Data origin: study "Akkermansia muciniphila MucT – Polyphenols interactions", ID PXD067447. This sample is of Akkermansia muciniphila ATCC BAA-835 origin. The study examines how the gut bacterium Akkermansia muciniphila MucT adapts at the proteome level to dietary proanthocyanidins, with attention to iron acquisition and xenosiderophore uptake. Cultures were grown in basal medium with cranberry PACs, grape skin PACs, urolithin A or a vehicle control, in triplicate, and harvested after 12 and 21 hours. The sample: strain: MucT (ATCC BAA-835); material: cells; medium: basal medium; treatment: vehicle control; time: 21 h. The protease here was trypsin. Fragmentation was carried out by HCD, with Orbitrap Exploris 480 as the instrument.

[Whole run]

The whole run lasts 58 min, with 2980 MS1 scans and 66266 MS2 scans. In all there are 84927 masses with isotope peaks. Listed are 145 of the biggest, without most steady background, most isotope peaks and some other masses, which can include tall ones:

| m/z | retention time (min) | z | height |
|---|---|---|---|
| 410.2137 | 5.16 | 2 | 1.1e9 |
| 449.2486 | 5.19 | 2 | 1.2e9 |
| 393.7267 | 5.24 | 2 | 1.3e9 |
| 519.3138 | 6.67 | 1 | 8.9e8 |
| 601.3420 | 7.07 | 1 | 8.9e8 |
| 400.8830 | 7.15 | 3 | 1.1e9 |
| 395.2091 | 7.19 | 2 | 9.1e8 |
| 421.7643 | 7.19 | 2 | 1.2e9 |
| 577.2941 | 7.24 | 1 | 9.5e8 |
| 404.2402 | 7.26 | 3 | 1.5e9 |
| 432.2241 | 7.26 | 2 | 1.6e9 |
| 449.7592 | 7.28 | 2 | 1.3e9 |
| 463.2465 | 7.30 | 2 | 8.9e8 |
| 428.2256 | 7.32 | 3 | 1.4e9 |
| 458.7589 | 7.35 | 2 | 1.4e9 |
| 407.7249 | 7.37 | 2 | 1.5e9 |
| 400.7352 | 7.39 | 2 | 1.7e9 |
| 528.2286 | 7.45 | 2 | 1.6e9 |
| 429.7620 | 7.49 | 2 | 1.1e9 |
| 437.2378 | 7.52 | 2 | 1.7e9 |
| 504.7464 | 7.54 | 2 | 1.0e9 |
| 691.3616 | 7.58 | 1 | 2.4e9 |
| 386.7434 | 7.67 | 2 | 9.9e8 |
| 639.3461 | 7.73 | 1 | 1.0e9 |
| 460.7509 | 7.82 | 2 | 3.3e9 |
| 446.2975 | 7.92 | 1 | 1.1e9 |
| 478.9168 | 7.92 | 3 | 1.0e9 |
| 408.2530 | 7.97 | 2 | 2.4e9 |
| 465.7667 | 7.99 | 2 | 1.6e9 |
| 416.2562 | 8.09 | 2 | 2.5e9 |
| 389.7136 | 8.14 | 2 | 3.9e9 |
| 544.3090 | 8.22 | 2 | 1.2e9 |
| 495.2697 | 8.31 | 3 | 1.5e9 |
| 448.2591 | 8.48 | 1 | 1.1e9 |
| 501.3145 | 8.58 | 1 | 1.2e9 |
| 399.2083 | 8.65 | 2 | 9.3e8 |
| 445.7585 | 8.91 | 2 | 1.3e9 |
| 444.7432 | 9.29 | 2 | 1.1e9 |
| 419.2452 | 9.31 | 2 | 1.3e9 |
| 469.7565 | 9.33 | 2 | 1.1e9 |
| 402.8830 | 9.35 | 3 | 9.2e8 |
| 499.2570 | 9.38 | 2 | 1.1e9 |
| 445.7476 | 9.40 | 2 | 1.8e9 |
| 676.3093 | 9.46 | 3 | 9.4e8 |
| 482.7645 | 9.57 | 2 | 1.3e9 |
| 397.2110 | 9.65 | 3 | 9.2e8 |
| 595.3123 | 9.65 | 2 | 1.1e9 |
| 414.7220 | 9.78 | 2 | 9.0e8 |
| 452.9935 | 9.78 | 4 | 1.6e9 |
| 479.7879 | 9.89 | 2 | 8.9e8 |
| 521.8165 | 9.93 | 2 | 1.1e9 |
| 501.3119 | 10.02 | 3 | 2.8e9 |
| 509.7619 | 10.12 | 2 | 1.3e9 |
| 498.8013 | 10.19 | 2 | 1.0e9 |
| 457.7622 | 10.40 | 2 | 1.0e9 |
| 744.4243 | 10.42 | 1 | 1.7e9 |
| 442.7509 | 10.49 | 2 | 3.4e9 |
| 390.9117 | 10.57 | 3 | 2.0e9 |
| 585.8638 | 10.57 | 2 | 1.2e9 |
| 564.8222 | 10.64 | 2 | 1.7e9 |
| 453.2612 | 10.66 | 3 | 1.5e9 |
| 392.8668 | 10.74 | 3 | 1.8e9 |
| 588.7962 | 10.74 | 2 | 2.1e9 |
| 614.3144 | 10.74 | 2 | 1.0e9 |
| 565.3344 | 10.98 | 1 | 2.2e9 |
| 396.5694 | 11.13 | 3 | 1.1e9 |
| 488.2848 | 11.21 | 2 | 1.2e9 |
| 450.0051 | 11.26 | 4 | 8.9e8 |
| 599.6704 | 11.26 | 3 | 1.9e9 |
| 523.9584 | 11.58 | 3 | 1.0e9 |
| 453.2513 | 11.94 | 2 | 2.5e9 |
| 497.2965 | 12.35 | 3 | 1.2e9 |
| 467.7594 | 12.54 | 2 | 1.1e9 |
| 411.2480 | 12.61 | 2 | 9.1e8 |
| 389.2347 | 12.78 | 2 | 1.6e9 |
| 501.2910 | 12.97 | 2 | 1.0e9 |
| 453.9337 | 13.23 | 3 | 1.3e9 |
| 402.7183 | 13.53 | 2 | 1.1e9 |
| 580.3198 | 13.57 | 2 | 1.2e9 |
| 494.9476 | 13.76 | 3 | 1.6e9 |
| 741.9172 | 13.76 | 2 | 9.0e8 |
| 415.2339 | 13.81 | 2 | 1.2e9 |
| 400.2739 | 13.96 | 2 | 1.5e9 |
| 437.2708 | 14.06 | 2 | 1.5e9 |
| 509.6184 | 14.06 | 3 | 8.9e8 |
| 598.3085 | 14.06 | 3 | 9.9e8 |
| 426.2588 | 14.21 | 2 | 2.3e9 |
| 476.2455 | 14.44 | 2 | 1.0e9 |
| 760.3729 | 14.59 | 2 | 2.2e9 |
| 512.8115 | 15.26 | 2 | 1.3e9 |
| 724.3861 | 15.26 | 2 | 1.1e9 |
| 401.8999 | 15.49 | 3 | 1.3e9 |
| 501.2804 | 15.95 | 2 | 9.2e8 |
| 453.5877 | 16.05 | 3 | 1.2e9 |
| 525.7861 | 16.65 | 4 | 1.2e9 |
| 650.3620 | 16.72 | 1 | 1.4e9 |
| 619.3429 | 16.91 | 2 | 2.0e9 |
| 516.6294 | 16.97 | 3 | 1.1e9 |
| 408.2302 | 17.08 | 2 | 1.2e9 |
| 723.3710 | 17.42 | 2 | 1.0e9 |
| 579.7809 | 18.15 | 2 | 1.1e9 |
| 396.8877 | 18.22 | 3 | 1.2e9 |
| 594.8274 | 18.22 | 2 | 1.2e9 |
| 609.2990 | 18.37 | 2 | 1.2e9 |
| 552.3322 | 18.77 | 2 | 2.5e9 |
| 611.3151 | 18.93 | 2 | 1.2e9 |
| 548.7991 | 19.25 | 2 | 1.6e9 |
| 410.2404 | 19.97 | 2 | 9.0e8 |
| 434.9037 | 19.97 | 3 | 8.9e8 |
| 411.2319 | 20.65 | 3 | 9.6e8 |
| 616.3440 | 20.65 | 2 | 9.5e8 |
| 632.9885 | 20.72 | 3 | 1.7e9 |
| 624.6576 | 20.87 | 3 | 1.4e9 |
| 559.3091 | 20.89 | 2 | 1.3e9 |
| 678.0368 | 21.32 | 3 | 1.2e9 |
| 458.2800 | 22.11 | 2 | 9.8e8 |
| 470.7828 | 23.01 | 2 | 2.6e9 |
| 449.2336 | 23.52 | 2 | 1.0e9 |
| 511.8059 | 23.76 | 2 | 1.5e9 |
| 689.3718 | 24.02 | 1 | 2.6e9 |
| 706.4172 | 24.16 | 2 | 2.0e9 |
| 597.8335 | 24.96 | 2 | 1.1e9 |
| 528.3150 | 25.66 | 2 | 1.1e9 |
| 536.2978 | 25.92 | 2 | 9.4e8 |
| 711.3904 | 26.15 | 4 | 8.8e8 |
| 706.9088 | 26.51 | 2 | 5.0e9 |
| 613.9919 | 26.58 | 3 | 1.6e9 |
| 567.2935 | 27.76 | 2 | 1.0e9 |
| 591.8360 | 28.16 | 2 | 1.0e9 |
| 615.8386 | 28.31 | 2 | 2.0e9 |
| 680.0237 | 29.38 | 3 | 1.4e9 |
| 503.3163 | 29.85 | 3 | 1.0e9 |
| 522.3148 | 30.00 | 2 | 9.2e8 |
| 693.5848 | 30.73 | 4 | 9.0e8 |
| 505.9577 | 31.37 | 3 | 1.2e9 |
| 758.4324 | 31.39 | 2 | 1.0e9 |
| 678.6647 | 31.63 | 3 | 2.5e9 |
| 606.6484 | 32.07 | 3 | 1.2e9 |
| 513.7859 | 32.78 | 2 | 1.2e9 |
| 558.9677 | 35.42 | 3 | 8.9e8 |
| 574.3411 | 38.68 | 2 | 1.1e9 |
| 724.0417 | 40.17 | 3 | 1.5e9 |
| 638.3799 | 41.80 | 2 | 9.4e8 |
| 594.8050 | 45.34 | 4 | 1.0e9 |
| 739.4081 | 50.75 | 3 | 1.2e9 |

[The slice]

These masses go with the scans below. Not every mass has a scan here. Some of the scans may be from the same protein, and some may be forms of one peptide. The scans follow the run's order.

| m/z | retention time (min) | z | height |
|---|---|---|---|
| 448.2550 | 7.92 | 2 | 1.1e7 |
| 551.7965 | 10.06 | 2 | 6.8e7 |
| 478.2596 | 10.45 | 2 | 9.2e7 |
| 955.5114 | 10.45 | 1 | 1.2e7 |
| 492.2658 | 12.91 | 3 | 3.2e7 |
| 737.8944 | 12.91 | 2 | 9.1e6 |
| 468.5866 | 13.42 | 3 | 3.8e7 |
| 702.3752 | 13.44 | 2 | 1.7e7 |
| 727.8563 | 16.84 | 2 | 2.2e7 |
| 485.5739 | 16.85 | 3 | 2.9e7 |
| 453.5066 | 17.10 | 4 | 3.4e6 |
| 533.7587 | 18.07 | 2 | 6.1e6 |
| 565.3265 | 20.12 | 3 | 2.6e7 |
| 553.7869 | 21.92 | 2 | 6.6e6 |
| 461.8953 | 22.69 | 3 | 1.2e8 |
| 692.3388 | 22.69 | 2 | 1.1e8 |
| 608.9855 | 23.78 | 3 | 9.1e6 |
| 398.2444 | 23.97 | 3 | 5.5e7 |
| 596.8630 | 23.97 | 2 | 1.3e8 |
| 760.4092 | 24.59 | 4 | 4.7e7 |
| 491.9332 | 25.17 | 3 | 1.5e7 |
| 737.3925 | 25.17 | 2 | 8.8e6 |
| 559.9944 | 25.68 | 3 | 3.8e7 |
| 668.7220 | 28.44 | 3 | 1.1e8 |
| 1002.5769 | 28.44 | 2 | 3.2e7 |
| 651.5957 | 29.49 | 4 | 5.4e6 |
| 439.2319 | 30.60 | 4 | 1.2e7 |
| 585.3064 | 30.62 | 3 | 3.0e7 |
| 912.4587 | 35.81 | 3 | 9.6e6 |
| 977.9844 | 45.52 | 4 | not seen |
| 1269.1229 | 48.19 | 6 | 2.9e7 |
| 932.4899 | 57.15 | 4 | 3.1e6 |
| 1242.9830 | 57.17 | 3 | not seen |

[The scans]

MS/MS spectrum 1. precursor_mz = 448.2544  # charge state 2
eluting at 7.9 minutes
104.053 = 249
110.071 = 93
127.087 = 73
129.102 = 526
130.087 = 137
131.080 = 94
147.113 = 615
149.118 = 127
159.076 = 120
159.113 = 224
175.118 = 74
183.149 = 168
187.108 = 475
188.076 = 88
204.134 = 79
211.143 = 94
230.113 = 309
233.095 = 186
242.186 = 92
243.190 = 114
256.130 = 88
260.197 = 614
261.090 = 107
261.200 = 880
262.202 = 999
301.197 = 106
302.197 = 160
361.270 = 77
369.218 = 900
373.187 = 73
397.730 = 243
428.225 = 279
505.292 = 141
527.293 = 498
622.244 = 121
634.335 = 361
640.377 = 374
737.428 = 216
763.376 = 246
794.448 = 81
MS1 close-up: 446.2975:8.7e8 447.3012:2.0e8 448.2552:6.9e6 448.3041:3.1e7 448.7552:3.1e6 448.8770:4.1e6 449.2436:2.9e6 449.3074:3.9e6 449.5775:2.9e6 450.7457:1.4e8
Annotated peaks:
mz,ion
110.07,imm H
129.10,y1-H2O
130.09,y1-NH3
131.08,a2
147.11,y1
159.08,b2
183.15,internal PL-CO
187.11,y2-NH3
204.13,y2
211.14,internal PL
256.13,b3
397.73,y8++
428.23,y4
527.29,y5
640.38,y6
737.43,y7
794.45,y8
Rank 1: TGPLVSHGK, probability 99%
Source protein: DNA replication and repair protein RecF (recF, B2UPF6)

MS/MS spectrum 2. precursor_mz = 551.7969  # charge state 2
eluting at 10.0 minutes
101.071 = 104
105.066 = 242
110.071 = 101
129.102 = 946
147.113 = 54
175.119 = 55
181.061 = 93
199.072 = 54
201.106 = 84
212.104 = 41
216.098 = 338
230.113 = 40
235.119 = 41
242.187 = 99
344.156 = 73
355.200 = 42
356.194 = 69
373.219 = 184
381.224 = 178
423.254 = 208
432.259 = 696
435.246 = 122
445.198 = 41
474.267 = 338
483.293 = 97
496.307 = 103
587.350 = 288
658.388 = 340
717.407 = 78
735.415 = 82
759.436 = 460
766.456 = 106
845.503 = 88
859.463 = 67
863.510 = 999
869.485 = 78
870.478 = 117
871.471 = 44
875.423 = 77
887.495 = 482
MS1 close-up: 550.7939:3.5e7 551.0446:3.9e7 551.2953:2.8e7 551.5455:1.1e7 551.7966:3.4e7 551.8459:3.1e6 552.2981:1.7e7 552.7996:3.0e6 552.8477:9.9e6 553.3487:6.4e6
Annotated peaks:
mz,ion
101.07,imm Q
175.12,y1
199.07,b2-NH3
216.10,b2
344.16,b3
356.19,y3-NH3
373.22,y3
435.25,y8-H2O++
474.27,y4
587.35,y5
658.39,y6
759.44,y7
869.49,y8-H2O
887.50,y8
Rank 1: SQQTAITPTR, probability 99%
Source protein: Proline--tRNA ligase (proS, B2UL92)

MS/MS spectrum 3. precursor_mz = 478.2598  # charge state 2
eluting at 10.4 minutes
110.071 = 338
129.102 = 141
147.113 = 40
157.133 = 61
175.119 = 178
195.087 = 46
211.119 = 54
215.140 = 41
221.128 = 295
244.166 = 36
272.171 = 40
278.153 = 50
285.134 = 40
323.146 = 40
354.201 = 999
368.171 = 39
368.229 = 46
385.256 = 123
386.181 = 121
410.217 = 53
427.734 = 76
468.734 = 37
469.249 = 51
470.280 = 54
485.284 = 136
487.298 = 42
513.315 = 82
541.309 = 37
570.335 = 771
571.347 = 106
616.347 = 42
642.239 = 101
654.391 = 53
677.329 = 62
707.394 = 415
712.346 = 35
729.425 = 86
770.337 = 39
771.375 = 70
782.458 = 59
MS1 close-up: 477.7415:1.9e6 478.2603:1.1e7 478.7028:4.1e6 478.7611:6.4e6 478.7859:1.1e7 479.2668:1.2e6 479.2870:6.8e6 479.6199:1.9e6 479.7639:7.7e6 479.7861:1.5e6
Annotated peaks:
mz,ion
110.07,imm H
175.12,y1
195.09,internal HG
221.13,a2
285.13,internal FH
323.15,internal HGQ
354.20,y6++
368.17,b3-H2O
368.23,y3-NH3
385.26,y3
386.18,b3
427.73,y7++
469.25,precursor-H2O++
513.32,y4
570.34,y5
707.39,y6
Rank 1: TFHGQPLR, probability 99%
Source protein: Proline--tRNA ligase (proS, B2UL92)

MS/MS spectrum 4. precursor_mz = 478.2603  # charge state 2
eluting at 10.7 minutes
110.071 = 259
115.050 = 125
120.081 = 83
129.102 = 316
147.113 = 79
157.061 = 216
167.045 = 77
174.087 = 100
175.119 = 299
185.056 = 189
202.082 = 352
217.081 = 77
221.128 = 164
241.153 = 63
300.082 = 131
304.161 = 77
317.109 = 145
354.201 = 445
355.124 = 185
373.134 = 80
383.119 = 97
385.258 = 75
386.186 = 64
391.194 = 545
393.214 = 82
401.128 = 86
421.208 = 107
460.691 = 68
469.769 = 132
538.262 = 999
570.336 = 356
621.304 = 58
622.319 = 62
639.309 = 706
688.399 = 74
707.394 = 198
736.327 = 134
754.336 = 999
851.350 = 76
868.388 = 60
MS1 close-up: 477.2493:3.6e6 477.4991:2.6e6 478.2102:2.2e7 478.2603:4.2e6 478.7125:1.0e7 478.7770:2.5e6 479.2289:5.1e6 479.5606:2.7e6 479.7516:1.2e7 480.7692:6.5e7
Same precursor as scan 3 and at about the same time. Recurring here: that scan's b3, y1, y3, y5, y6 and y6++.
Annotated peaks:
mz,ion
110.07,imm H
120.08,imm F
175.12,y1
221.13,a2
354.20,y6++
385.26,y3
386.19,b3
570.34,y5
707.39,y6
Rank 1: TFHGQPLR, probability 99%
Source protein: Proline--tRNA ligase (proS, B2UL92)
Another precursor seems to contribute: SNDTFSER/2 at m/z 478.21, with b2 202.08, y2 304.16, b3 317.11, y3 391.19, y4 538.26, y5 639.31, y6 754.34

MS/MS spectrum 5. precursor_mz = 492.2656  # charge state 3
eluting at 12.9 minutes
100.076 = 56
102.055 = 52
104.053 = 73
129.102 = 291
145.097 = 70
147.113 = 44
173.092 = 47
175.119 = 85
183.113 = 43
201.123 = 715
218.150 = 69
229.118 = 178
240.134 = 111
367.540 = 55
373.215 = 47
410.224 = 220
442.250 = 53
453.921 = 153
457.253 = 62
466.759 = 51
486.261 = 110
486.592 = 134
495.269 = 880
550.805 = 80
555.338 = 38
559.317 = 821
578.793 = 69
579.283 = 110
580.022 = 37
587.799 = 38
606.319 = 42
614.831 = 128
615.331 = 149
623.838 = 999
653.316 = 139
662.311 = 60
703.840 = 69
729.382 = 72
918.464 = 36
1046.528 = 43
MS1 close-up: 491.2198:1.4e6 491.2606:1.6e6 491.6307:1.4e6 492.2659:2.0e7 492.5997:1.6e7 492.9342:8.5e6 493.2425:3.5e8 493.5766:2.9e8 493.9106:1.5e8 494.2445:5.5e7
Annotated peaks:
mz,ion
102.06,imm E
175.12,y1
201.12,a2
229.12,b2
373.22,y9+++
442.25,y3-NH3
453.92,y11+++
466.76,y7++
486.59,precursor-NH3+++
495.27,y8++
550.81,y9-NH3++
555.34,y4-NH3
559.32,y9++
614.83,y10-H2O++
615.33,y10-NH3++
623.84,y10++
729.38,b7
Rank 1: DLEKGSVC[+71.0371]LQRR, probability 70%
Source protein: Proline--tRNA ligase (proS, B2UL92), if the peptide is right

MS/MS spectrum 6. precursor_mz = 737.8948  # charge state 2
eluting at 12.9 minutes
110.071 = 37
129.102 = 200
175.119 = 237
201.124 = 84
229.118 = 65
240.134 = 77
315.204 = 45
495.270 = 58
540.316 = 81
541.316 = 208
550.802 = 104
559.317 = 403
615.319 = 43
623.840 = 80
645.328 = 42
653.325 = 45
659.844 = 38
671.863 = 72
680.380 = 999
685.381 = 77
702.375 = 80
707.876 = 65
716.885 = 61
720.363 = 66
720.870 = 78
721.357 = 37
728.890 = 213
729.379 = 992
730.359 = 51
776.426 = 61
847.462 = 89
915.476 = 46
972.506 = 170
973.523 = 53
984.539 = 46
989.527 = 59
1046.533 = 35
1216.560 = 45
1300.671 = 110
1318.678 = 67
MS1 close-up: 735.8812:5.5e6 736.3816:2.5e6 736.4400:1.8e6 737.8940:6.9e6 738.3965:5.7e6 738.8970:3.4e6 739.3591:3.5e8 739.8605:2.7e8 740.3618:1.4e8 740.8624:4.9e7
Annotated peaks:
mz,ion
175.12,y1
201.12,a2
229.12,b2
495.27,y8++
550.80,y9-NH3++
559.32,y9++
615.32,y10-NH3++
623.84,y10++
671.86,y11-NH3++
680.38,y11++
728.89,precursor-H2O++
729.38,b7
915.48,y7-NH3
972.51,y8-NH3
989.53,y8
1300.67,b11
Rank 1: DLEKGSVC[+71.0371]LQRR, probability 70%
Source protein: Proline--tRNA ligase (proS, B2UL92), if the peptide is right

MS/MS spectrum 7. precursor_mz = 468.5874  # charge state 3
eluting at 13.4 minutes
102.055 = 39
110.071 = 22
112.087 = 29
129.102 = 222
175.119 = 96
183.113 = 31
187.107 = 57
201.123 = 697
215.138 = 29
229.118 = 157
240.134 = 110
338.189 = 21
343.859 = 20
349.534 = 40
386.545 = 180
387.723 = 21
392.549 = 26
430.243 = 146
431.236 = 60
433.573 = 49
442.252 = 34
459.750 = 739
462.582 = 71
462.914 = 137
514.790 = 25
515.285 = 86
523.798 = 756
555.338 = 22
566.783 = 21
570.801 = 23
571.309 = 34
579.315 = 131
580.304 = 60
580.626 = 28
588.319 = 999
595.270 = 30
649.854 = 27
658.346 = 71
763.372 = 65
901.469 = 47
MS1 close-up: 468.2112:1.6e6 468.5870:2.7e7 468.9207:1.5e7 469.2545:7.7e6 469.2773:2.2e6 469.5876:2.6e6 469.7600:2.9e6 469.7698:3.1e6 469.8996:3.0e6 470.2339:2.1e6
Annotated peaks:
mz,ion
102.06,imm E
112.09,imm R-NH3
175.12,y1
187.11,internal SV
201.12,a2
229.12,b2
338.19,y5++
349.53,y9+++
387.72,y6++
392.55,y10+++
430.24,y11+++
431.24,y7++
442.25,y3-NH3
459.75,y8++
462.58,precursor-H2O+++
462.91,precursor-NH3+++
514.79,y9-H2O++
515.29,y9-NH3++
523.80,y9++
555.34,y4-NH3
579.32,y10-H2O++
588.32,y10++
658.35,y5-NH3
901.47,y8-NH3
Rank 1: DLEKGSVCLQRR, probability 99%
Source protein: Proline--tRNA ligase (proS, B2UL92)

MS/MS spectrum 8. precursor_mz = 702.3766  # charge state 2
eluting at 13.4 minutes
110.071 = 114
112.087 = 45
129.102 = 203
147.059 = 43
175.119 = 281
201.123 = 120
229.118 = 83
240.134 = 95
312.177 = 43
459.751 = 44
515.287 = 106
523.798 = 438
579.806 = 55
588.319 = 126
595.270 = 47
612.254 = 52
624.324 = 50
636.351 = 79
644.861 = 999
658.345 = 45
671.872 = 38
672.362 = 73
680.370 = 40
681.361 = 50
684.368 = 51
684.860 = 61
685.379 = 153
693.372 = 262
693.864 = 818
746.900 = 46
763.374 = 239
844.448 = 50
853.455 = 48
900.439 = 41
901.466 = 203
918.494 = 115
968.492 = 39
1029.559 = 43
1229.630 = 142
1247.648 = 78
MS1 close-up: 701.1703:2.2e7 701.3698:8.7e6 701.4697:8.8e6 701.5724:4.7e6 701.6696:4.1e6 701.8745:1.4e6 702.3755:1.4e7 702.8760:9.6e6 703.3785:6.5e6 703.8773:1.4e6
Same neutral mass as scan 7, in a different charge state and at about the same time. The peaks in common include that scan's b2, y1, y8++, y9++ and y10++.
Annotated peaks:
mz,ion
112.09,imm R-NH3
175.12,y1
201.12,a2
229.12,b2
459.75,y8++
515.29,y9-NH3++
523.80,y9++
579.81,y10-NH3++
588.32,y10++
636.35,y11-NH3++
644.86,y11++
658.35,y5-NH3
693.37,precursor-H2O++
693.86,precursor-NH3++
844.45,y7-NH3
901.47,y8-NH3
918.49,y8
1029.56,y9-NH3
1229.63,b11
Rank 1: DLEKGSVCLQRR, probability 90%
Source protein: Proline--tRNA ligase (proS, B2UL92)

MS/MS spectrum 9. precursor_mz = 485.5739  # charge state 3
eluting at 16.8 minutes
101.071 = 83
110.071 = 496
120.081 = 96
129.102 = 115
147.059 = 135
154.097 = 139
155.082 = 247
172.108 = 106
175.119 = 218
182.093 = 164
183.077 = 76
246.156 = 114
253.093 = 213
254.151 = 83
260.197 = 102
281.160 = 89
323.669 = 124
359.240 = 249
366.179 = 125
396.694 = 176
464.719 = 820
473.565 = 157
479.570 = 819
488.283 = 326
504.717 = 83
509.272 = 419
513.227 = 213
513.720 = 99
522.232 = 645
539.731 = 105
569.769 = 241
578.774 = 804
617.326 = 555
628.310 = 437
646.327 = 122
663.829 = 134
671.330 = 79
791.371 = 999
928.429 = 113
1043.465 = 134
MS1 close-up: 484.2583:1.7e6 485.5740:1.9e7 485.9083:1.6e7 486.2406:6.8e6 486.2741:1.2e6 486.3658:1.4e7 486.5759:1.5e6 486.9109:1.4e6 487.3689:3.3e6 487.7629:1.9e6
Annotated peaks:
mz,ion
101.07,a1
110.07,imm H
172.11,a2
175.12,y1
182.09,b2-H2O
183.08,b2-NH3
246.16,y2
253.09,internal DH
281.16,b3-H2O
323.67,b6-H2O++
359.24,y3
366.18,internal LDH
464.72,y7++
479.57,precursor-H2O+++
488.28,y4
509.27,b5-H2O
513.23,y8-H2O++
513.72,y8-NH3++
522.23,y8++
539.73,b9-H2O++
569.77,y9-H2O++
578.77,y9++
617.33,y5
628.31,y10++
646.33,b6-H2O
663.83,y11++
791.37,y6
928.43,y7
1043.47,y8
Rank 1: QAVLDHC[+71.0371]EELAR, probability 90%
Source protein: Proline--tRNA ligase (proS, B2UL92)

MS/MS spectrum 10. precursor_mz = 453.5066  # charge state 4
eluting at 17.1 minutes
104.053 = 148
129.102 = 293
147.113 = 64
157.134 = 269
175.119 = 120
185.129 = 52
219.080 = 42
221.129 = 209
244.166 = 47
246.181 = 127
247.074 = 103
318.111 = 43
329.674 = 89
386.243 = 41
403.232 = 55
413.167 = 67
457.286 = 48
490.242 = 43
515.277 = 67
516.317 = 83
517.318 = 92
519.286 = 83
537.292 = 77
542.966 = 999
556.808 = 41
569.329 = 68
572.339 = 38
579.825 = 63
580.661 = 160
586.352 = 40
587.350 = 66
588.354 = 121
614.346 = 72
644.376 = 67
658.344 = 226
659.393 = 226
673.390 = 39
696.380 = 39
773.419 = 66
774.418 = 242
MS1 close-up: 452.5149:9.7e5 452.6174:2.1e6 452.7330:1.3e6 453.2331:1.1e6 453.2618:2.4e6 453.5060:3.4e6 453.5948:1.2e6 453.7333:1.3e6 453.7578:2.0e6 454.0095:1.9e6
Annotated peaks:
mz,ion
157.13,a2
175.12,y1
185.13,b2
403.23,b4
457.29,y8++
490.24,internal AFRD
519.29,y13+++
542.97,y14+++
569.33,y10++
580.66,y15+++
644.38,y6
696.38,y12-NH3++
Rank 1: AIAFRDSHIRPASTLR, probability 99%
Source protein: Proline--tRNA ligase (proS, B2UL92)
Another precursor seems to contribute: MDAALVER/2 at m/z 452.73, with b2 247.07, b3 318.11, y4 516.32, y5 587.35, y7 773.42

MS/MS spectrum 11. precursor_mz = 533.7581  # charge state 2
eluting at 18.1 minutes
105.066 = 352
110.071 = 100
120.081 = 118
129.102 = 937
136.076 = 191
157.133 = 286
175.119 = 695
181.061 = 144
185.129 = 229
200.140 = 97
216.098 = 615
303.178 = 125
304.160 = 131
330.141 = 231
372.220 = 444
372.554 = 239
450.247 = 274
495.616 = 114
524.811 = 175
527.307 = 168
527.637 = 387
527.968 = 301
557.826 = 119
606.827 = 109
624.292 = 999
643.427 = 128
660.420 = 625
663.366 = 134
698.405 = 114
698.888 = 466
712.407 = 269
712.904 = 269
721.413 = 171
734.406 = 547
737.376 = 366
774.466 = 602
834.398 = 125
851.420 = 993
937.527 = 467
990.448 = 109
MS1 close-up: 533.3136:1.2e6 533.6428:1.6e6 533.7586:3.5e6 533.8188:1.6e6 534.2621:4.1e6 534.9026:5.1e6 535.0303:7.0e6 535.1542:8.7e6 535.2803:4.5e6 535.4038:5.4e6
Annotated peaks:
mz,ion
120.08,imm F
175.12,y1
216.10,b2
303.18,y3
330.14,b3
450.25,y4
624.29,y5
737.38,y6
834.40,y7-NH3
851.42,y7
Rank 1: SQNIC[+71.0371]FAGR, probability 90%
Source protein: Proline--tRNA ligase (proS, B2UL92)

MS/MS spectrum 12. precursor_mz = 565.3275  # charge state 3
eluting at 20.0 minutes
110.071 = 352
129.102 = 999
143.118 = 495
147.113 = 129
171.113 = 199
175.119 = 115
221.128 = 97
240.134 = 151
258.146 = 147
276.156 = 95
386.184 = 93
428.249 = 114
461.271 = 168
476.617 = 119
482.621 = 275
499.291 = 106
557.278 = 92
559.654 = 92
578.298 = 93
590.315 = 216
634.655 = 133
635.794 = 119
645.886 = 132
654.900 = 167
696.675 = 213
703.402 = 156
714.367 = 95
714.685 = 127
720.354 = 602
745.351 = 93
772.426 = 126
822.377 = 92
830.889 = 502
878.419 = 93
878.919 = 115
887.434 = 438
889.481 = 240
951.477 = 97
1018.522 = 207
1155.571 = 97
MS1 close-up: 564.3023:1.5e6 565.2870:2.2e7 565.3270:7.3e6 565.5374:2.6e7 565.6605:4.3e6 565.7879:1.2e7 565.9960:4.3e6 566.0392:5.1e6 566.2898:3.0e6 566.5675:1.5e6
Annotated peaks:
mz,ion
110.07,imm H
175.12,y1
221.13,a2
386.18,b3
482.62,y12+++
559.65,precursor-NH3+++
645.89,y11-H2O++
654.90,y11++
Rank 1: TFHGQPLRVLVDRR, probability 60%
Source protein: Proline--tRNA ligase (proS, B2UL92), if the peptide is right
Another precursor seems to contribute: VAGEKLGNGNYHEWIEGKEK/4 at m/z 565.29, with y1 147.11, b2 171.11, y2 276.16, y4 461.27, y5 590.32, y6 703.40, y7 889.48, y8 1018.52

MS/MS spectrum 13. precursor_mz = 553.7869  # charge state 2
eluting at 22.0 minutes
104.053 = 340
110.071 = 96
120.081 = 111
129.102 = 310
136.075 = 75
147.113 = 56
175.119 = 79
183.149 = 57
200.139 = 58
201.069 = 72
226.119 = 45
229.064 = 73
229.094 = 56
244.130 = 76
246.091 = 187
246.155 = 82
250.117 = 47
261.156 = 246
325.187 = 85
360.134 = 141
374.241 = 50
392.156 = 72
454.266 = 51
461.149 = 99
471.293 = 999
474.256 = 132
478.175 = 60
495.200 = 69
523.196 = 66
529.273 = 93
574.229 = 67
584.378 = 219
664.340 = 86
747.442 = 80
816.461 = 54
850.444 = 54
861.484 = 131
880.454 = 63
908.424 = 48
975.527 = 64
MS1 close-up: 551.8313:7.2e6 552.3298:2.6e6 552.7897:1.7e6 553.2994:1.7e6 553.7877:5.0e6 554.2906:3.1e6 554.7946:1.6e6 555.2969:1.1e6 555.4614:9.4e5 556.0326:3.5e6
Annotated peaks:
mz,ion
104.05,imm M
129.10,y1-H2O
136.08,imm Y
147.11,y1
229.06,b2-NH3
229.09,internal NN
244.13,y2-NH3
246.09,b2
261.16,y2
325.19,internal PLN
360.13,b3
374.24,y3
392.16,internal NNY
454.27,y4-NH3
471.29,y4
495.20,a4
523.20,b4
584.38,y5
747.44,y6
861.48,y7
975.53,y8
Rank 1: MNNYIPLNK, probability 75%; MNNYIPINK, probability 20%
Source protein: PA14 domain-containing protein (Amuc_1020, B2UQW1)

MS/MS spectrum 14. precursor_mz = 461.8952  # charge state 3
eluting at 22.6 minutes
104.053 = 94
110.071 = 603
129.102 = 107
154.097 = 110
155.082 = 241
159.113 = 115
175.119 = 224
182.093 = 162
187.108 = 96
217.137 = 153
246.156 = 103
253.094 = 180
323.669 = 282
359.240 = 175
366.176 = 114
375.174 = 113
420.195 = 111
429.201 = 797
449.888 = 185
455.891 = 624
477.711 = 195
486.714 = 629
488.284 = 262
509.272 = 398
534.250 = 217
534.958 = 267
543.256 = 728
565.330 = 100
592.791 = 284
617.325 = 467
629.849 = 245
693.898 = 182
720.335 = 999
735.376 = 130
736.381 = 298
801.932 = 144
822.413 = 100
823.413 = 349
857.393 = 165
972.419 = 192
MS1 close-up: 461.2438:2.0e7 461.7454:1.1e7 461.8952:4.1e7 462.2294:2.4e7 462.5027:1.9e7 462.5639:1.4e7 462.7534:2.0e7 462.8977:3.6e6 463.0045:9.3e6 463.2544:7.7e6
Compared with scan 9, the neutral mass is about 71.04 Da lighter. Recurring here: that scan's y1, y2, y3, y4 and y5. Shifted by that mass, divided by the ion's charge: scan 9's y6 to 720.34, y7 to 857.39, y7++ to 429.20, y8 to 972.42, y8++ to 486.71.
Annotated peaks:
mz,ion
110.07,imm H
175.12,y1
182.09,b2-H2O
246.16,y2
253.09,internal DH
323.67,b6-H2O++
359.24,y3
366.18,internal LDH
375.17,b7-H2O++
420.20,y7-H2O++
429.20,y7++
455.89,precursor-H2O+++
477.71,y8-H2O++
486.71,y8++
488.28,y4
509.27,b5-H2O
534.25,y9-H2O++
543.26,y9++
592.79,y10++
617.33,y5
720.34,y6
857.39,y7
972.42,y8
Rank 1: QAVLDHCEELAR, probability 99%
Source protein: Proline--tRNA ligase (proS, B2UL92)

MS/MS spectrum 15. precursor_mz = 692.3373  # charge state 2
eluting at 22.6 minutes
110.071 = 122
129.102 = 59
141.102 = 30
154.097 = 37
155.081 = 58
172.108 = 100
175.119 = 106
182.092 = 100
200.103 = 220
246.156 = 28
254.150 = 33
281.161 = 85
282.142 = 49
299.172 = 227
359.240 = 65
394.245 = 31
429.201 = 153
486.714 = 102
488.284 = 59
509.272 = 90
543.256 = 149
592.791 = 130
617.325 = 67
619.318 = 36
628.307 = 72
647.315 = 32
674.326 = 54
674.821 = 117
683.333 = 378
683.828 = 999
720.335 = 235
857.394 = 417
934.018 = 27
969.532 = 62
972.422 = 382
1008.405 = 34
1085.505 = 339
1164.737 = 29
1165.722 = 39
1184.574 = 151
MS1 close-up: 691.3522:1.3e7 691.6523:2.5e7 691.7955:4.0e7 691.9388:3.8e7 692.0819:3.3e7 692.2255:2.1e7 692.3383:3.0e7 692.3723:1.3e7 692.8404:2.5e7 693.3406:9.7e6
Same neutral mass as scan 14, at another charge and at about the same time. Shared peaks include scan 14's y5, y6, y7, y7++, y8, y8++, y9++ and y10++.
Annotated peaks:
mz,ion
110.07,imm H
172.11,a2
175.12,y1
182.09,b2-H2O
200.10,b2
246.16,y2
281.16,b3-H2O
282.14,b3-NH3
299.17,b3
359.24,y3
394.25,b4-H2O
429.20,y7++
486.71,y8++
488.28,y4
509.27,b5-H2O
543.26,y9++
592.79,y10++
617.33,y5
628.31,y11++
647.32,b6-NH3
683.33,precursor-H2O++
683.83,precursor-NH3++
720.34,y6
857.39,y7
972.42,y8
1008.41,b9-NH3
1085.51,y9
1184.57,y10
Rank 1: QAVLDHCEELAR, probability 99%
Source protein: Proline--tRNA ligase (proS, B2UL92)

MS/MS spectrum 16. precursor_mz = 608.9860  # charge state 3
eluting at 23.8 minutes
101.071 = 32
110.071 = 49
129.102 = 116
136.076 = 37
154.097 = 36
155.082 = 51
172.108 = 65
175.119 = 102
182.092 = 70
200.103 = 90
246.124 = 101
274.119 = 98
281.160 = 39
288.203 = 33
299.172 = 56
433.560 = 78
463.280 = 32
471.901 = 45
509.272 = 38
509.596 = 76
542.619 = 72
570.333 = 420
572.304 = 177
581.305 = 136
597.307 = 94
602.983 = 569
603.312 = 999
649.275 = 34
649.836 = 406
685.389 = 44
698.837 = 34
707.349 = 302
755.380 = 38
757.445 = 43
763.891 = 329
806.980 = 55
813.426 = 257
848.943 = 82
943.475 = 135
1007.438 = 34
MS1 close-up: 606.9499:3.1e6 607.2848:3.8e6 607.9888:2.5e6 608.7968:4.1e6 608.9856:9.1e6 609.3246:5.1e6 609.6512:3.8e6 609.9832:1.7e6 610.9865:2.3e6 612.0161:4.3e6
Compared with scan 9, the neutral mass is about 370.24 Da heavier. Shared peaks include that scan's y1. Shifted by that mass, divided by the ion's charge: scan 9's y7++ to 649.84 (y10++ here), y8++ to 707.35 (y11++ here), y9++ to 763.89 (y12++ here), y10++ to 813.43 (y13++ here), y11++ to 848.94 (y14++ here).
Annotated peaks:
mz,ion
101.07,a1
110.07,imm H
172.11,a2
175.12,y1
182.09,b2-H2O
200.10,b2
281.16,b3-H2O
288.20,y2
299.17,b3
509.27,b5-H2O
509.60,y12+++
542.62,y13+++
572.30,y9-H2O++
581.31,y9++
602.98,precursor-H2O+++
603.31,precursor-NH3+++
649.84,y10++
698.84,y11-NH3++
707.35,y11++
755.38,y12-NH3++
763.89,y12++
813.43,y13++
848.94,y14++
Rank 1: QAVLDHC[+71.0371]EELARTLR, probability 60%
Source protein: Proline--tRNA ligase (proS, B2UL92), if the peptide is right

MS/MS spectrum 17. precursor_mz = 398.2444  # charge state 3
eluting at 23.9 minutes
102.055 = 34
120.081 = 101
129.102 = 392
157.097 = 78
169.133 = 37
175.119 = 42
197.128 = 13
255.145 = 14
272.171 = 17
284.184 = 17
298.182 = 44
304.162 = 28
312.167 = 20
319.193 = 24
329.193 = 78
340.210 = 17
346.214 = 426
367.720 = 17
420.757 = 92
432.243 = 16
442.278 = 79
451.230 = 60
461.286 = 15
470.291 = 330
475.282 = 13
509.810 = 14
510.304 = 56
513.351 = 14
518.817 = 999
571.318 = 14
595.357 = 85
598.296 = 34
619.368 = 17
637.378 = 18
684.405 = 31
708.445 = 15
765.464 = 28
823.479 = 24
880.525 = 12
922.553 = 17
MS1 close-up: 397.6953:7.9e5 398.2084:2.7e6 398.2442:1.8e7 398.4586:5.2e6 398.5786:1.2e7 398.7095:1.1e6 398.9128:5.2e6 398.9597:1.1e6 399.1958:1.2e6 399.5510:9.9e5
Annotated peaks:
mz,ion
102.06,imm E
129.10,a2
157.10,b2
169.13,internal VP-CO
175.12,y1
197.13,internal VP
255.15,y2-NH3
272.17,y2
312.17,y3-NH3
329.19,y3
346.21,y9+++
420.76,y7++
442.28,y4
470.29,y8++
509.81,b10++
510.30,y9-NH3++
518.82,y9++
571.32,y5
595.36,internal PVRLE
684.41,y6
708.45,internal PVRLEI
823.48,y7-NH3
922.55,y8-NH3
Rank 1: GVPVRLEIGPR, probability 99%
Source protein: Proline--tRNA ligase (proS, B2UL92)

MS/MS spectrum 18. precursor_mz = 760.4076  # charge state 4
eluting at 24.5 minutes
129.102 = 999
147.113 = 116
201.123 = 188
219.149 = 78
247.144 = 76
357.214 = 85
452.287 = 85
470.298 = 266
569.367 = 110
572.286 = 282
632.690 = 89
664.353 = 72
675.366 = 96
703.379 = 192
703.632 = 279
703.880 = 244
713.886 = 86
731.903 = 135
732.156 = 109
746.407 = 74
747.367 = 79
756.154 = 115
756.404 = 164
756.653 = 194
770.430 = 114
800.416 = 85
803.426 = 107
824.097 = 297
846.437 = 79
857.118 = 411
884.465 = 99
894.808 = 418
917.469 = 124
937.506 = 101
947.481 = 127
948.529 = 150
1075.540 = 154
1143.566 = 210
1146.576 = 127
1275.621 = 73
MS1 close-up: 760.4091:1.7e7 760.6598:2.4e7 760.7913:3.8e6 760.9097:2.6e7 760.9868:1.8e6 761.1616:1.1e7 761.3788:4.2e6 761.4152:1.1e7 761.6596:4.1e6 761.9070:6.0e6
Annotated peaks: none made
Rank 1: unassigned
Seems to contain ions of: VFEAGATVDENTLR/2 at m/z 761.38, with b2 247.14, y6 747.37, y7 846.44, y8 947.48, y10 1075.54, y11 1146.58, y12 1275.62

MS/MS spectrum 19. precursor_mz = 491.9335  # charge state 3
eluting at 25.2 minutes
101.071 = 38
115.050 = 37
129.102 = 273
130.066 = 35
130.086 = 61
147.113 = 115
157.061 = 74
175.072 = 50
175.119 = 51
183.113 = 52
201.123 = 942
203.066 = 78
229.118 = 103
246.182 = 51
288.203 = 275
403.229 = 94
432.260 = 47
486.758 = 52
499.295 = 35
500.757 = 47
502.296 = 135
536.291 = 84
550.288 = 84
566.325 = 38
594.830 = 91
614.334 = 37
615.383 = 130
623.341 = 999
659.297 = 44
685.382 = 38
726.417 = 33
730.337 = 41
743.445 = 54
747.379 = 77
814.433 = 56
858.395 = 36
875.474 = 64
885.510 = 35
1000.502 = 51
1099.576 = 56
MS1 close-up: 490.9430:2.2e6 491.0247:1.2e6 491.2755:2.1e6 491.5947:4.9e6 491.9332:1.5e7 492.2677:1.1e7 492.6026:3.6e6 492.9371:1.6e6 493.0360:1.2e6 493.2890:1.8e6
Annotated peaks:
mz,ion
115.05,internal GG
129.10,y1-H2O
130.09,y1-NH3
147.11,y1
201.12,a2
229.12,b2
246.18,y2
432.26,y3
502.30,y7++
566.33,y9++
594.83,y10++
614.33,y11-H2O++
623.34,y11++
747.38,y5
875.47,y6
Rank 1: DLGGGAKKWEWVK, probability 99%
Source protein: Proline--tRNA ligase (proS, B2UL92)

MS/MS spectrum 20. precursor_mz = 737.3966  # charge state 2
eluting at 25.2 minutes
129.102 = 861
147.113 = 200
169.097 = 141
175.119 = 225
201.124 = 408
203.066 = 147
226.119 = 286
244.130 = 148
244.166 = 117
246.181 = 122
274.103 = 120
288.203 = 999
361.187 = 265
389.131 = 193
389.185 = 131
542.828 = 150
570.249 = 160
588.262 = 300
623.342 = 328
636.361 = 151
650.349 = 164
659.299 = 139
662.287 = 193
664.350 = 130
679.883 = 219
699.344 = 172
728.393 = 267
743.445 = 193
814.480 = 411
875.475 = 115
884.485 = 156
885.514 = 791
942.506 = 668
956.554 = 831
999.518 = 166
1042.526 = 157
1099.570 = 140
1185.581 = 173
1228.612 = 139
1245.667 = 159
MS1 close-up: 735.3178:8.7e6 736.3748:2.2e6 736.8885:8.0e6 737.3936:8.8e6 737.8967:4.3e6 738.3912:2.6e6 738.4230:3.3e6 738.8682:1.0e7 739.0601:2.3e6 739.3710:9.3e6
The same neutral mass as scan 19, at another charge and at about the same time. Shared peaks include that scan's y1, y2, y6 and y11++.
Annotated peaks:
mz,ion
129.10,y1-H2O
147.11,y1
201.12,a2
246.18,y2
623.34,y11++
664.35,b12++
679.88,y12++
728.39,precursor-H2O++
875.48,y6
1042.53,b10
1228.61,b11
1245.67,y11
Rank 1: DLGGGAKKWEWVK, probability 95%
Source protein: Proline--tRNA ligase (proS, B2UL92)
Another precursor seems to contribute: SDADKAAAQLVDIR/2 at m/z 736.89, with y1 175.12, b2 203.07, b3 274.10, y2 288.20, b4 389.13, b6 588.26, b7 659.30, y6 743.45, y7 814.48, y8 885.51, y9 956.55, b12 1185.58

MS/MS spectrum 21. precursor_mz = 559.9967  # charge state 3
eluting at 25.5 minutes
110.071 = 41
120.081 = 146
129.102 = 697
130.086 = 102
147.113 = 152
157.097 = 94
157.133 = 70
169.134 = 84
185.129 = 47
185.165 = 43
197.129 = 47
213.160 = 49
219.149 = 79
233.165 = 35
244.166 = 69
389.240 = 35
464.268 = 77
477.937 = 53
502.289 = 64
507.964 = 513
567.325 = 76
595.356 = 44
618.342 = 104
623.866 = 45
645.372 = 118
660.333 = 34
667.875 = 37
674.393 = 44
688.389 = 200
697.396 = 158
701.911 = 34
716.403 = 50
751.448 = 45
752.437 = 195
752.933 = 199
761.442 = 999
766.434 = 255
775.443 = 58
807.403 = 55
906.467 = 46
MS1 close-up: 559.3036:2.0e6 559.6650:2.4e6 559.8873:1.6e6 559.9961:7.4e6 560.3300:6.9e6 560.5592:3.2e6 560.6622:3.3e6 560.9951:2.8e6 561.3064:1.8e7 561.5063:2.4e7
Against scan 17, the neutral mass is about 485.26 Da heavier. The peaks in common include that scan's b2. Shifted by that mass, divided by the ion's charge: scan 17's y9++ to 761.44 (y13++ here), y9+++ to 507.96 (y13+++ here).
Annotated peaks:
mz,ion
129.10,a2
130.09,y1-NH3
147.11,y1
157.10,b2
169.13,internal VP-CO
197.13,internal VP
389.24,y3
464.27,y8++
507.96,y13+++
595.36,internal PVRLE
645.37,b12++
701.91,b13++
751.45,b7
752.44,y13-H2O++
752.93,y13-NH3++
761.44,y13++
766.43,b14++
Rank 1: GVPVRLEIGPRDLEK, probability 90%
Source protein: Proline--tRNA ligase (proS, B2UL92)

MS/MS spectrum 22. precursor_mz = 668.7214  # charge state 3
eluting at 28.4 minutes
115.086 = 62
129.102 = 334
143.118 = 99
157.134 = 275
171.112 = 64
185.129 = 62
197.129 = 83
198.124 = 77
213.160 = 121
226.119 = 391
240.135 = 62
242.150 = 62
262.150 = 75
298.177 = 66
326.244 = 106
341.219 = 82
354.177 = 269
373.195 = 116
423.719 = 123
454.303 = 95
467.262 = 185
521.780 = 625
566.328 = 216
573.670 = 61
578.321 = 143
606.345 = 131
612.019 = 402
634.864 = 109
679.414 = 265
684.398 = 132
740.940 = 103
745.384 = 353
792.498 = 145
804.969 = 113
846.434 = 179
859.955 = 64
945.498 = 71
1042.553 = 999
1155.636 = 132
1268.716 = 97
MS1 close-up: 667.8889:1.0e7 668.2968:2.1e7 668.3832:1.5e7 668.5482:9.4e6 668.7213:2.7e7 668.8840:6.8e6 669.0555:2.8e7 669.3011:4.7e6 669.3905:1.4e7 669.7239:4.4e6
Annotated peaks:
mz,ion
143.12,a2
171.11,b2
197.13,internal PV
198.12,internal PQ-CO
213.16,internal IV
226.12,internal PQ
242.15,internal QI
262.15,y2
298.18,internal PVT
326.24,internal IVI
341.22,internal QIV
354.18,internal PQQ
373.20,y6++
423.72,y7++
454.30,internal QIVI
467.26,internal PQQI
521.78,y9++
566.33,internal PQQIV
578.32,y10++
612.02,y16+++
634.86,y11++
679.41,internal PQQIVI
684.40,y12++
740.94,y13++
745.38,y6
804.97,y14++
846.43,y7
945.50,y8
1042.55,y9
1155.64,y10
1268.72,y11
Rank 1: VAPQQIVIIPVTPKEESR, probability 99%
Source protein: Proline--tRNA ligase (proS, B2UL92)

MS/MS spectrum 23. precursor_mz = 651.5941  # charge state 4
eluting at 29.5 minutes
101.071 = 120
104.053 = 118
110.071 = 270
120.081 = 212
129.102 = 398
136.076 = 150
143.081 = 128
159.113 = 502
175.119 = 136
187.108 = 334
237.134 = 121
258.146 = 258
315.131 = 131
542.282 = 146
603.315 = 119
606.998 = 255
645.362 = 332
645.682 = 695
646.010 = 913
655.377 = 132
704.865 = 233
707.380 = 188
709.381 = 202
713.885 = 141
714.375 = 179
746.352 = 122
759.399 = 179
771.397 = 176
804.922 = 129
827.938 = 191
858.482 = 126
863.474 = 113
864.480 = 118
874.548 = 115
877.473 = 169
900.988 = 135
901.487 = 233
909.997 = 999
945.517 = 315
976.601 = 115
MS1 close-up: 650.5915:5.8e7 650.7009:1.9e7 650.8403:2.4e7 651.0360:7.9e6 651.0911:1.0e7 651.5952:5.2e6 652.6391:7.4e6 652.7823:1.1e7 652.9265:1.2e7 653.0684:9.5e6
Annotated peaks:
mz,ion
101.07,imm Q
120.08,imm F
159.11,a2
175.12,y1
187.11,b2
258.15,b3
315.13,internal GEQ
607.00,y16+++
804.92,y14++
900.99,y16-H2O++
901.49,y16-NH3++
910.00,y16++
945.52,y17++
Rank 1: SVAAAGEQAPLTLSIADTSRFREGR, probability 90%
Source protein: PA14 domain-containing protein (Amuc_1020, B2UQW1)

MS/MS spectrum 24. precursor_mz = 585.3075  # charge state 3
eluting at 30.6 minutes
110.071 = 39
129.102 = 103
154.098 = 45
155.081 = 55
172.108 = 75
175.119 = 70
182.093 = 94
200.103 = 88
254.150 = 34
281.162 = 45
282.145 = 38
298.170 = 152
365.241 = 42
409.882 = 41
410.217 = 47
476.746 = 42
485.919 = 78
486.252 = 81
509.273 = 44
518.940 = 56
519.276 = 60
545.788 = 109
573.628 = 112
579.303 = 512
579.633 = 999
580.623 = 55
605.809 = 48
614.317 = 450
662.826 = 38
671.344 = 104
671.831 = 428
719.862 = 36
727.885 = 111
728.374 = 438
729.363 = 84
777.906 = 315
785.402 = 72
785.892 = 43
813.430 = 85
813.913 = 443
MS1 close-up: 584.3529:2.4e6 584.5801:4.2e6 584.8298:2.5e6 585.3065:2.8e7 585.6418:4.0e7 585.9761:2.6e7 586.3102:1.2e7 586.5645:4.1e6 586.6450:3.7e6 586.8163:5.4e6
Compared with scan 14, this peptide measures about 370.24 Da heavier. The peaks in common include that scan's y1. Shifted by that mass, divided by the ion's charge: that scan's y7++ to 614.32 (y10++ here), y8++ to 671.83 (y11++ here), y9++ to 728.37 (y12++ here), y10++ to 777.91 (y13++ here).
Annotated peaks:
mz,ion
110.07,imm H
172.11,a2
175.12,y1
182.09,b2-H2O
200.10,b2
281.16,b3-H2O
282.15,b3-NH3
365.24,y6++
485.92,y12+++
486.25,y12+++ iso1
509.27,b5-H2O
518.94,y13+++
519.28,y13+++ iso1
545.79,y9++
579.30,precursor-H2O+++
579.63,precursor-NH3+++
605.81,y10-NH3++
614.32,y10++
662.83,y11-H2O++
671.83,y11++
719.86,y12-NH3++
728.37,y12++
777.91,y13++
813.43,y14++
Rank 1: QAVLDHCEELARTLR, probability 99%
Source protein: Proline--tRNA ligase (proS, B2UL92)

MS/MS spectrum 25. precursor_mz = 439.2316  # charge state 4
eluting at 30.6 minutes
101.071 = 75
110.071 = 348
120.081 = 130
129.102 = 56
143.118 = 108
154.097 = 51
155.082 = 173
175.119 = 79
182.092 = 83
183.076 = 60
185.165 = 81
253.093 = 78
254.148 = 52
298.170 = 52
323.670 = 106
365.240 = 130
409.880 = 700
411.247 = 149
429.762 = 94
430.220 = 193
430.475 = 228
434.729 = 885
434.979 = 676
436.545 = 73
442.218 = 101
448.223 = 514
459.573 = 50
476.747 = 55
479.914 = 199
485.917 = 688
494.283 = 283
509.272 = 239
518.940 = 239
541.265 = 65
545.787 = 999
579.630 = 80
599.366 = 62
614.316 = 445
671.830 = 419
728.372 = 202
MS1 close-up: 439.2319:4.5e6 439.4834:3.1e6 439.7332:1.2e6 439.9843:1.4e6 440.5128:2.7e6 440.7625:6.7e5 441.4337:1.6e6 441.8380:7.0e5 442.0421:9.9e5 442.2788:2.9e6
Same neutral mass as scan 24, at another charge and at about the same time. Shared peaks include that scan's y1, y6++, y9++, y10++, y11++, y12++, y12+++ and y13+++.
Annotated peaks:
mz,ion
101.07,a1
110.07,imm H
175.12,y1
182.09,b2-H2O
183.08,b2-NH3
253.09,internal DH
323.67,b6-H2O++
365.24,y6++
409.88,y10+++
429.76,y7++
434.73,precursor-H2O++++
434.98,precursor-NH3++++
448.22,y11+++
485.92,y12+++
494.28,y8++
509.27,b5-H2O
518.94,y13+++
545.79,y9++
599.37,y5-NH3
614.32,y10++
671.83,y11++
728.37,y12++
Rank 1: QAVLDHCEELARTLR, probability 99%
Source protein: Proline--tRNA ligase (proS, B2UL92)

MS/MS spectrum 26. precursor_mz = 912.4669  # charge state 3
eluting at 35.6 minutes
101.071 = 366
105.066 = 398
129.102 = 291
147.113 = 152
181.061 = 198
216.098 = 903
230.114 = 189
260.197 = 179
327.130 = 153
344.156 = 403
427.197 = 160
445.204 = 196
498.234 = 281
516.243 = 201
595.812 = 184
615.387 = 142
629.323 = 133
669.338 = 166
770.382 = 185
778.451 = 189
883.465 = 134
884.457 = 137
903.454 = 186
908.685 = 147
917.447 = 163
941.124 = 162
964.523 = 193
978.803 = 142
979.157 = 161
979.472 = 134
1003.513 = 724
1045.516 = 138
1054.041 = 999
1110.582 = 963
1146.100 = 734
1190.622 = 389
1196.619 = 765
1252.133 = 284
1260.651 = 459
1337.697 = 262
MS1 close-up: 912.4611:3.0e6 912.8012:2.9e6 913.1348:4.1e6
Annotated peaks:
mz,ion
101.07,imm Q
129.10,y1-H2O
147.11,y1
216.10,b2
230.11,internal QT
260.20,y2
327.13,b3-NH3
344.16,b3
427.20,b4-H2O
445.20,b4
498.23,b5-H2O
516.24,b5
595.81,y9++
615.39,y5
629.32,b6
669.34,y10++
778.45,y6
964.52,y7
979.47,b17++
1003.51,y16++
1045.52,y17-NH3++
1054.04,y17++
1110.58,y18++
1146.10,y19++
1190.62,y9
1196.62,y20++
1252.13,y21-NH3++
1260.65,y21++
1337.70,y10
Rank 1: SQQTAITPTRAQDFPEWYQQVIK, probability 99%
Source protein: Proline--tRNA ligase (proS, B2UL92)

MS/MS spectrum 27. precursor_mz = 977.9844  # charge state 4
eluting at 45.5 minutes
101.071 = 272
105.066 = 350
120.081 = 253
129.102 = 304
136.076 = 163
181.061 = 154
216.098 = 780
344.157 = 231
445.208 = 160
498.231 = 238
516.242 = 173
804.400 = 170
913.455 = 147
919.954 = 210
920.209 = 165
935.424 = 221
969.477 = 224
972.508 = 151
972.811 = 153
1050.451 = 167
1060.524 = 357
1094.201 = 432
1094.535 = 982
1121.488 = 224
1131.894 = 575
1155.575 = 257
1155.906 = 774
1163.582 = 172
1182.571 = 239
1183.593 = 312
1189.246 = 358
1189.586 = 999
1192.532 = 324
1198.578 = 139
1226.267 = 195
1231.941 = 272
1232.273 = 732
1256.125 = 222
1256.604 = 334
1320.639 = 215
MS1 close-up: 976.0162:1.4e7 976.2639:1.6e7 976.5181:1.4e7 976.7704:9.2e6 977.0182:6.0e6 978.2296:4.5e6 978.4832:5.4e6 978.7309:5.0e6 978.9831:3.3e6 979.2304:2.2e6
Compared with scan 26, this peptide measures about 1173.53 Da heavier. Recurring here: scan 26's b2, b3, b4 and b5. Shifted by that mass, divided by the ion's charge: that scan's y1 to 1320.64 (y12 here), y9++ to 1182.57 (y20++ here), y10++ to 1256.13 (y21++ here).
Annotated peaks:
mz,ion
101.07,imm Q
120.08,imm F
136.08,imm Y
216.10,b2
344.16,b3
445.21,b4
498.23,b5-H2O
516.24,b5
804.40,y7
935.42,y8
1050.45,y9
1060.52,y27+++
1094.20,y28+++
1094.54,y28+++ iso1
1121.49,y10
1131.89,y29+++
1155.58,y30+++
1155.91,y30+++ iso1
1182.57,y20++
1189.25,y31+++
1189.59,y31+++ iso1
1192.53,y11
1231.94,y32+++
1232.27,y32+++ iso1
1256.13,y21++
1320.64,y12
Rank 1: SQQTAITPTRAQDFPEWYQQVIKAADMAENSEVR, probability 90%
Source protein: Proline--tRNA ligase (proS, B2UL92)

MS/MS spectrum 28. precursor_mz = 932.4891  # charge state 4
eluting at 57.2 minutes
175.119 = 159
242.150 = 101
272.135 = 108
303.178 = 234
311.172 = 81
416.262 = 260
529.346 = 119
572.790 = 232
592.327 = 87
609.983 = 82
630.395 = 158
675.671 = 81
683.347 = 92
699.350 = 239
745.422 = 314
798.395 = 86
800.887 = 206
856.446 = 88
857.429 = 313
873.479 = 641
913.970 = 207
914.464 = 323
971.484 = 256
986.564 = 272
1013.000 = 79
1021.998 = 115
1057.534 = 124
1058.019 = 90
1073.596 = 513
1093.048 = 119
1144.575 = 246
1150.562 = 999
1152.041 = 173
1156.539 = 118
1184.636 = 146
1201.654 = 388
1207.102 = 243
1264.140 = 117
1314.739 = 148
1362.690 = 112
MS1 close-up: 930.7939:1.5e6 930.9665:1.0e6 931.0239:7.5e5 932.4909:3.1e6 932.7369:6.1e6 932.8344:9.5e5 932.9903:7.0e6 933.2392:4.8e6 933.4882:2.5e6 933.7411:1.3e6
Annotated peaks:
mz,ion
175.12,y1
242.15,internal LQ
272.14,b2
303.18,y2
416.26,y3
529.35,y4
572.79,b10++
592.33,y10-H2O++
630.40,y5
745.42,y6
800.89,b14++
856.45,y7-NH3
857.43,b15++
873.48,y7
913.97,b16++
914.46,b25+++
971.48,b17++
986.56,y8
1013.00,b18-H2O++
1022.00,b18++
1057.53,b19++
1073.60,y9
1093.05,b20++
1144.58,b10
1150.56,b21++
1184.64,y10-NH3
1201.65,y10
1207.10,b22++
1314.74,y11
Rank 1: DRPANEKSFVPETELIDTAADILQSIQDTLLQR, probability 99%
Source protein: Proline--tRNA ligase (proS, B2UL92)

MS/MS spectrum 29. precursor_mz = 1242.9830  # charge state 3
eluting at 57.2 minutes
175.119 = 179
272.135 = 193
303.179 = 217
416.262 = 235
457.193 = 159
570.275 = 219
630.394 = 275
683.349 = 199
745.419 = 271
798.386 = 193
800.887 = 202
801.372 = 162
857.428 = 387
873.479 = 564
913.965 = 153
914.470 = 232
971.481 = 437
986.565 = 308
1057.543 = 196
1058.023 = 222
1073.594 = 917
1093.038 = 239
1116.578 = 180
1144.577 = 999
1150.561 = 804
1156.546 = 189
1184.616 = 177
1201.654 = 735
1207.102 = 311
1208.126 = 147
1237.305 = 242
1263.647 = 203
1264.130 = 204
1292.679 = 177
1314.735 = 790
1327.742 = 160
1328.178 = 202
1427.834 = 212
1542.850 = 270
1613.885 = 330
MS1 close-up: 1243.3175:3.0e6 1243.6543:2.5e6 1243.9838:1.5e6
Same neutral mass as scan 28, in a different charge state and at about the same time. Shared peaks include scan 28's y3, y5, y6, y7, y8, y9, y10 and y11.
Annotated peaks:
mz,ion
175.12,y1
272.14,b2
303.18,y2
416.26,y3
457.19,internal PETE
570.28,internal PETEL
630.39,y5
745.42,y6
800.89,b14++
857.43,b15++
873.48,y7
913.97,b16++
914.47,b16++ iso1
971.48,b17++
986.57,y8
1073.59,y9
1093.04,b20++
1116.58,a10
1144.58,b10
1150.56,b21++
1184.62,y10-NH3
1201.65,y10
1207.10,b22++
1237.31,precursor-NH3+++
1263.65,b23++
1314.74,y11
1427.83,y12
1542.85,y13
1613.89,y14
Rank 1: DRPANEKSFVPETELIDTAADILQSIQDTLLQR, probability 99%
Source protein: Proline--tRNA ligase (proS, B2UL92)

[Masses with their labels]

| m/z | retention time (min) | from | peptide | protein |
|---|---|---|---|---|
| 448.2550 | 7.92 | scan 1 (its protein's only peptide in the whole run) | TGPLVSHGK | recF (rests on one peptide) |
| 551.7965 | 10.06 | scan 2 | SQQTAITPTR | proS |
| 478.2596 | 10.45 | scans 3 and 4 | TFHGQPLR | proS |
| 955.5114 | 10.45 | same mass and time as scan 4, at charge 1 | TFHGQPLR | proS |
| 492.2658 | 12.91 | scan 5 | DLEKGSVC[+71.0371]LQRR (uncertain) | proS, if the peptide is right |
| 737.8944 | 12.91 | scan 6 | DLEKGSVC[+71.0371]LQRR (uncertain) | proS, if the peptide is right |
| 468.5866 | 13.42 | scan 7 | DLEKGSVCLQRR | proS |
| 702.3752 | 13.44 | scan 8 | DLEKGSVCLQRR | proS |
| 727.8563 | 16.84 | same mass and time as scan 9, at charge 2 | QAVLDHC[+71.0371]EELAR | proS |
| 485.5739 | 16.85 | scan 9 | QAVLDHC[+71.0371]EELAR | proS |
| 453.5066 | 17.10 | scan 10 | AIAFRDSHIRPASTLR | proS |
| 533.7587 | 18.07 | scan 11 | SQNIC[+71.0371]FAGR | proS |
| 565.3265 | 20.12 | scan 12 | TFHGQPLRVLVDRR (uncertain) | proS, if the peptide is right |
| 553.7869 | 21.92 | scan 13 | MNNYIPLNK (I or L uncertain) | PA14 domain-containing protein (B2UQW1) |
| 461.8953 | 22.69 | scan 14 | QAVLDHCEELAR | proS |
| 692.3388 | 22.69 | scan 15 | QAVLDHCEELAR | proS |
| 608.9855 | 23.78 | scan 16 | QAVLDHC[+71.0371]EELARTLR (uncertain) | proS, if the peptide is right |
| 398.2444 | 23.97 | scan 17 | GVPVRLEIGPR | proS |
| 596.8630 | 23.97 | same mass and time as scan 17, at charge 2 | GVPVRLEIGPR | proS |
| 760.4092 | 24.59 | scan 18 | unlabelled | - |
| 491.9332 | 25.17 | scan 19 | DLGGGAKKWEWVK | proS |
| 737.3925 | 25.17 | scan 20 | DLGGGAKKWEWVK | proS |
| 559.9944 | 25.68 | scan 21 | GVPVRLEIGPRDLEK | proS |
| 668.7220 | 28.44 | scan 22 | VAPQQIVIIPVTPKEESR | proS |
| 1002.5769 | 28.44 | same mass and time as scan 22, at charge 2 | VAPQQIVIIPVTPKEESR | proS |
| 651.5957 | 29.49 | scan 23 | SVAAAGEQAPLTLSIADTSRFREGR | PA14 domain-containing protein (B2UQW1) |
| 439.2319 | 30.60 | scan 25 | QAVLDHCEELARTLR | proS |
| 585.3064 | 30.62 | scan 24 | QAVLDHCEELARTLR | proS |
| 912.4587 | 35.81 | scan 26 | SQQTAITPTRAQDFPEWYQQVIK | proS |
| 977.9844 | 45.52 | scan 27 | SQQTAITPTRAQDFPEWYQQVIKAADMAENSEVR | proS |
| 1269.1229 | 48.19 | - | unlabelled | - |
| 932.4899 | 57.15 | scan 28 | DRPANEKSFVPETELIDTAADILQSIQDTLLQR | proS |
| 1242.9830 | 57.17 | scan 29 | DRPANEKSFVPETELIDTAADILQSIQDTLLQR | proS |

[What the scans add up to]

- Scans 2, 3, 4, 7, 8, 9, 10, 11, 14, 15, 17, 19, 20, 21, 22, 24, 25, 26, 27, 28 and 29: 14 peptides of Proline--tRNA ligase (proS, B2UL92). These scans cover residues 2-35, 256-264, 302-334, 337-344, 351-363 and 365-436 of its 506 residues. Scans 5, 6, 12 and 16 may belong here too.
- Scans 13 and 23: 2 peptides of PA14 domain-containing protein (Amuc_1020, B2UQW1). These scans cover residues 1-9 and 407-431 of its 546 residues.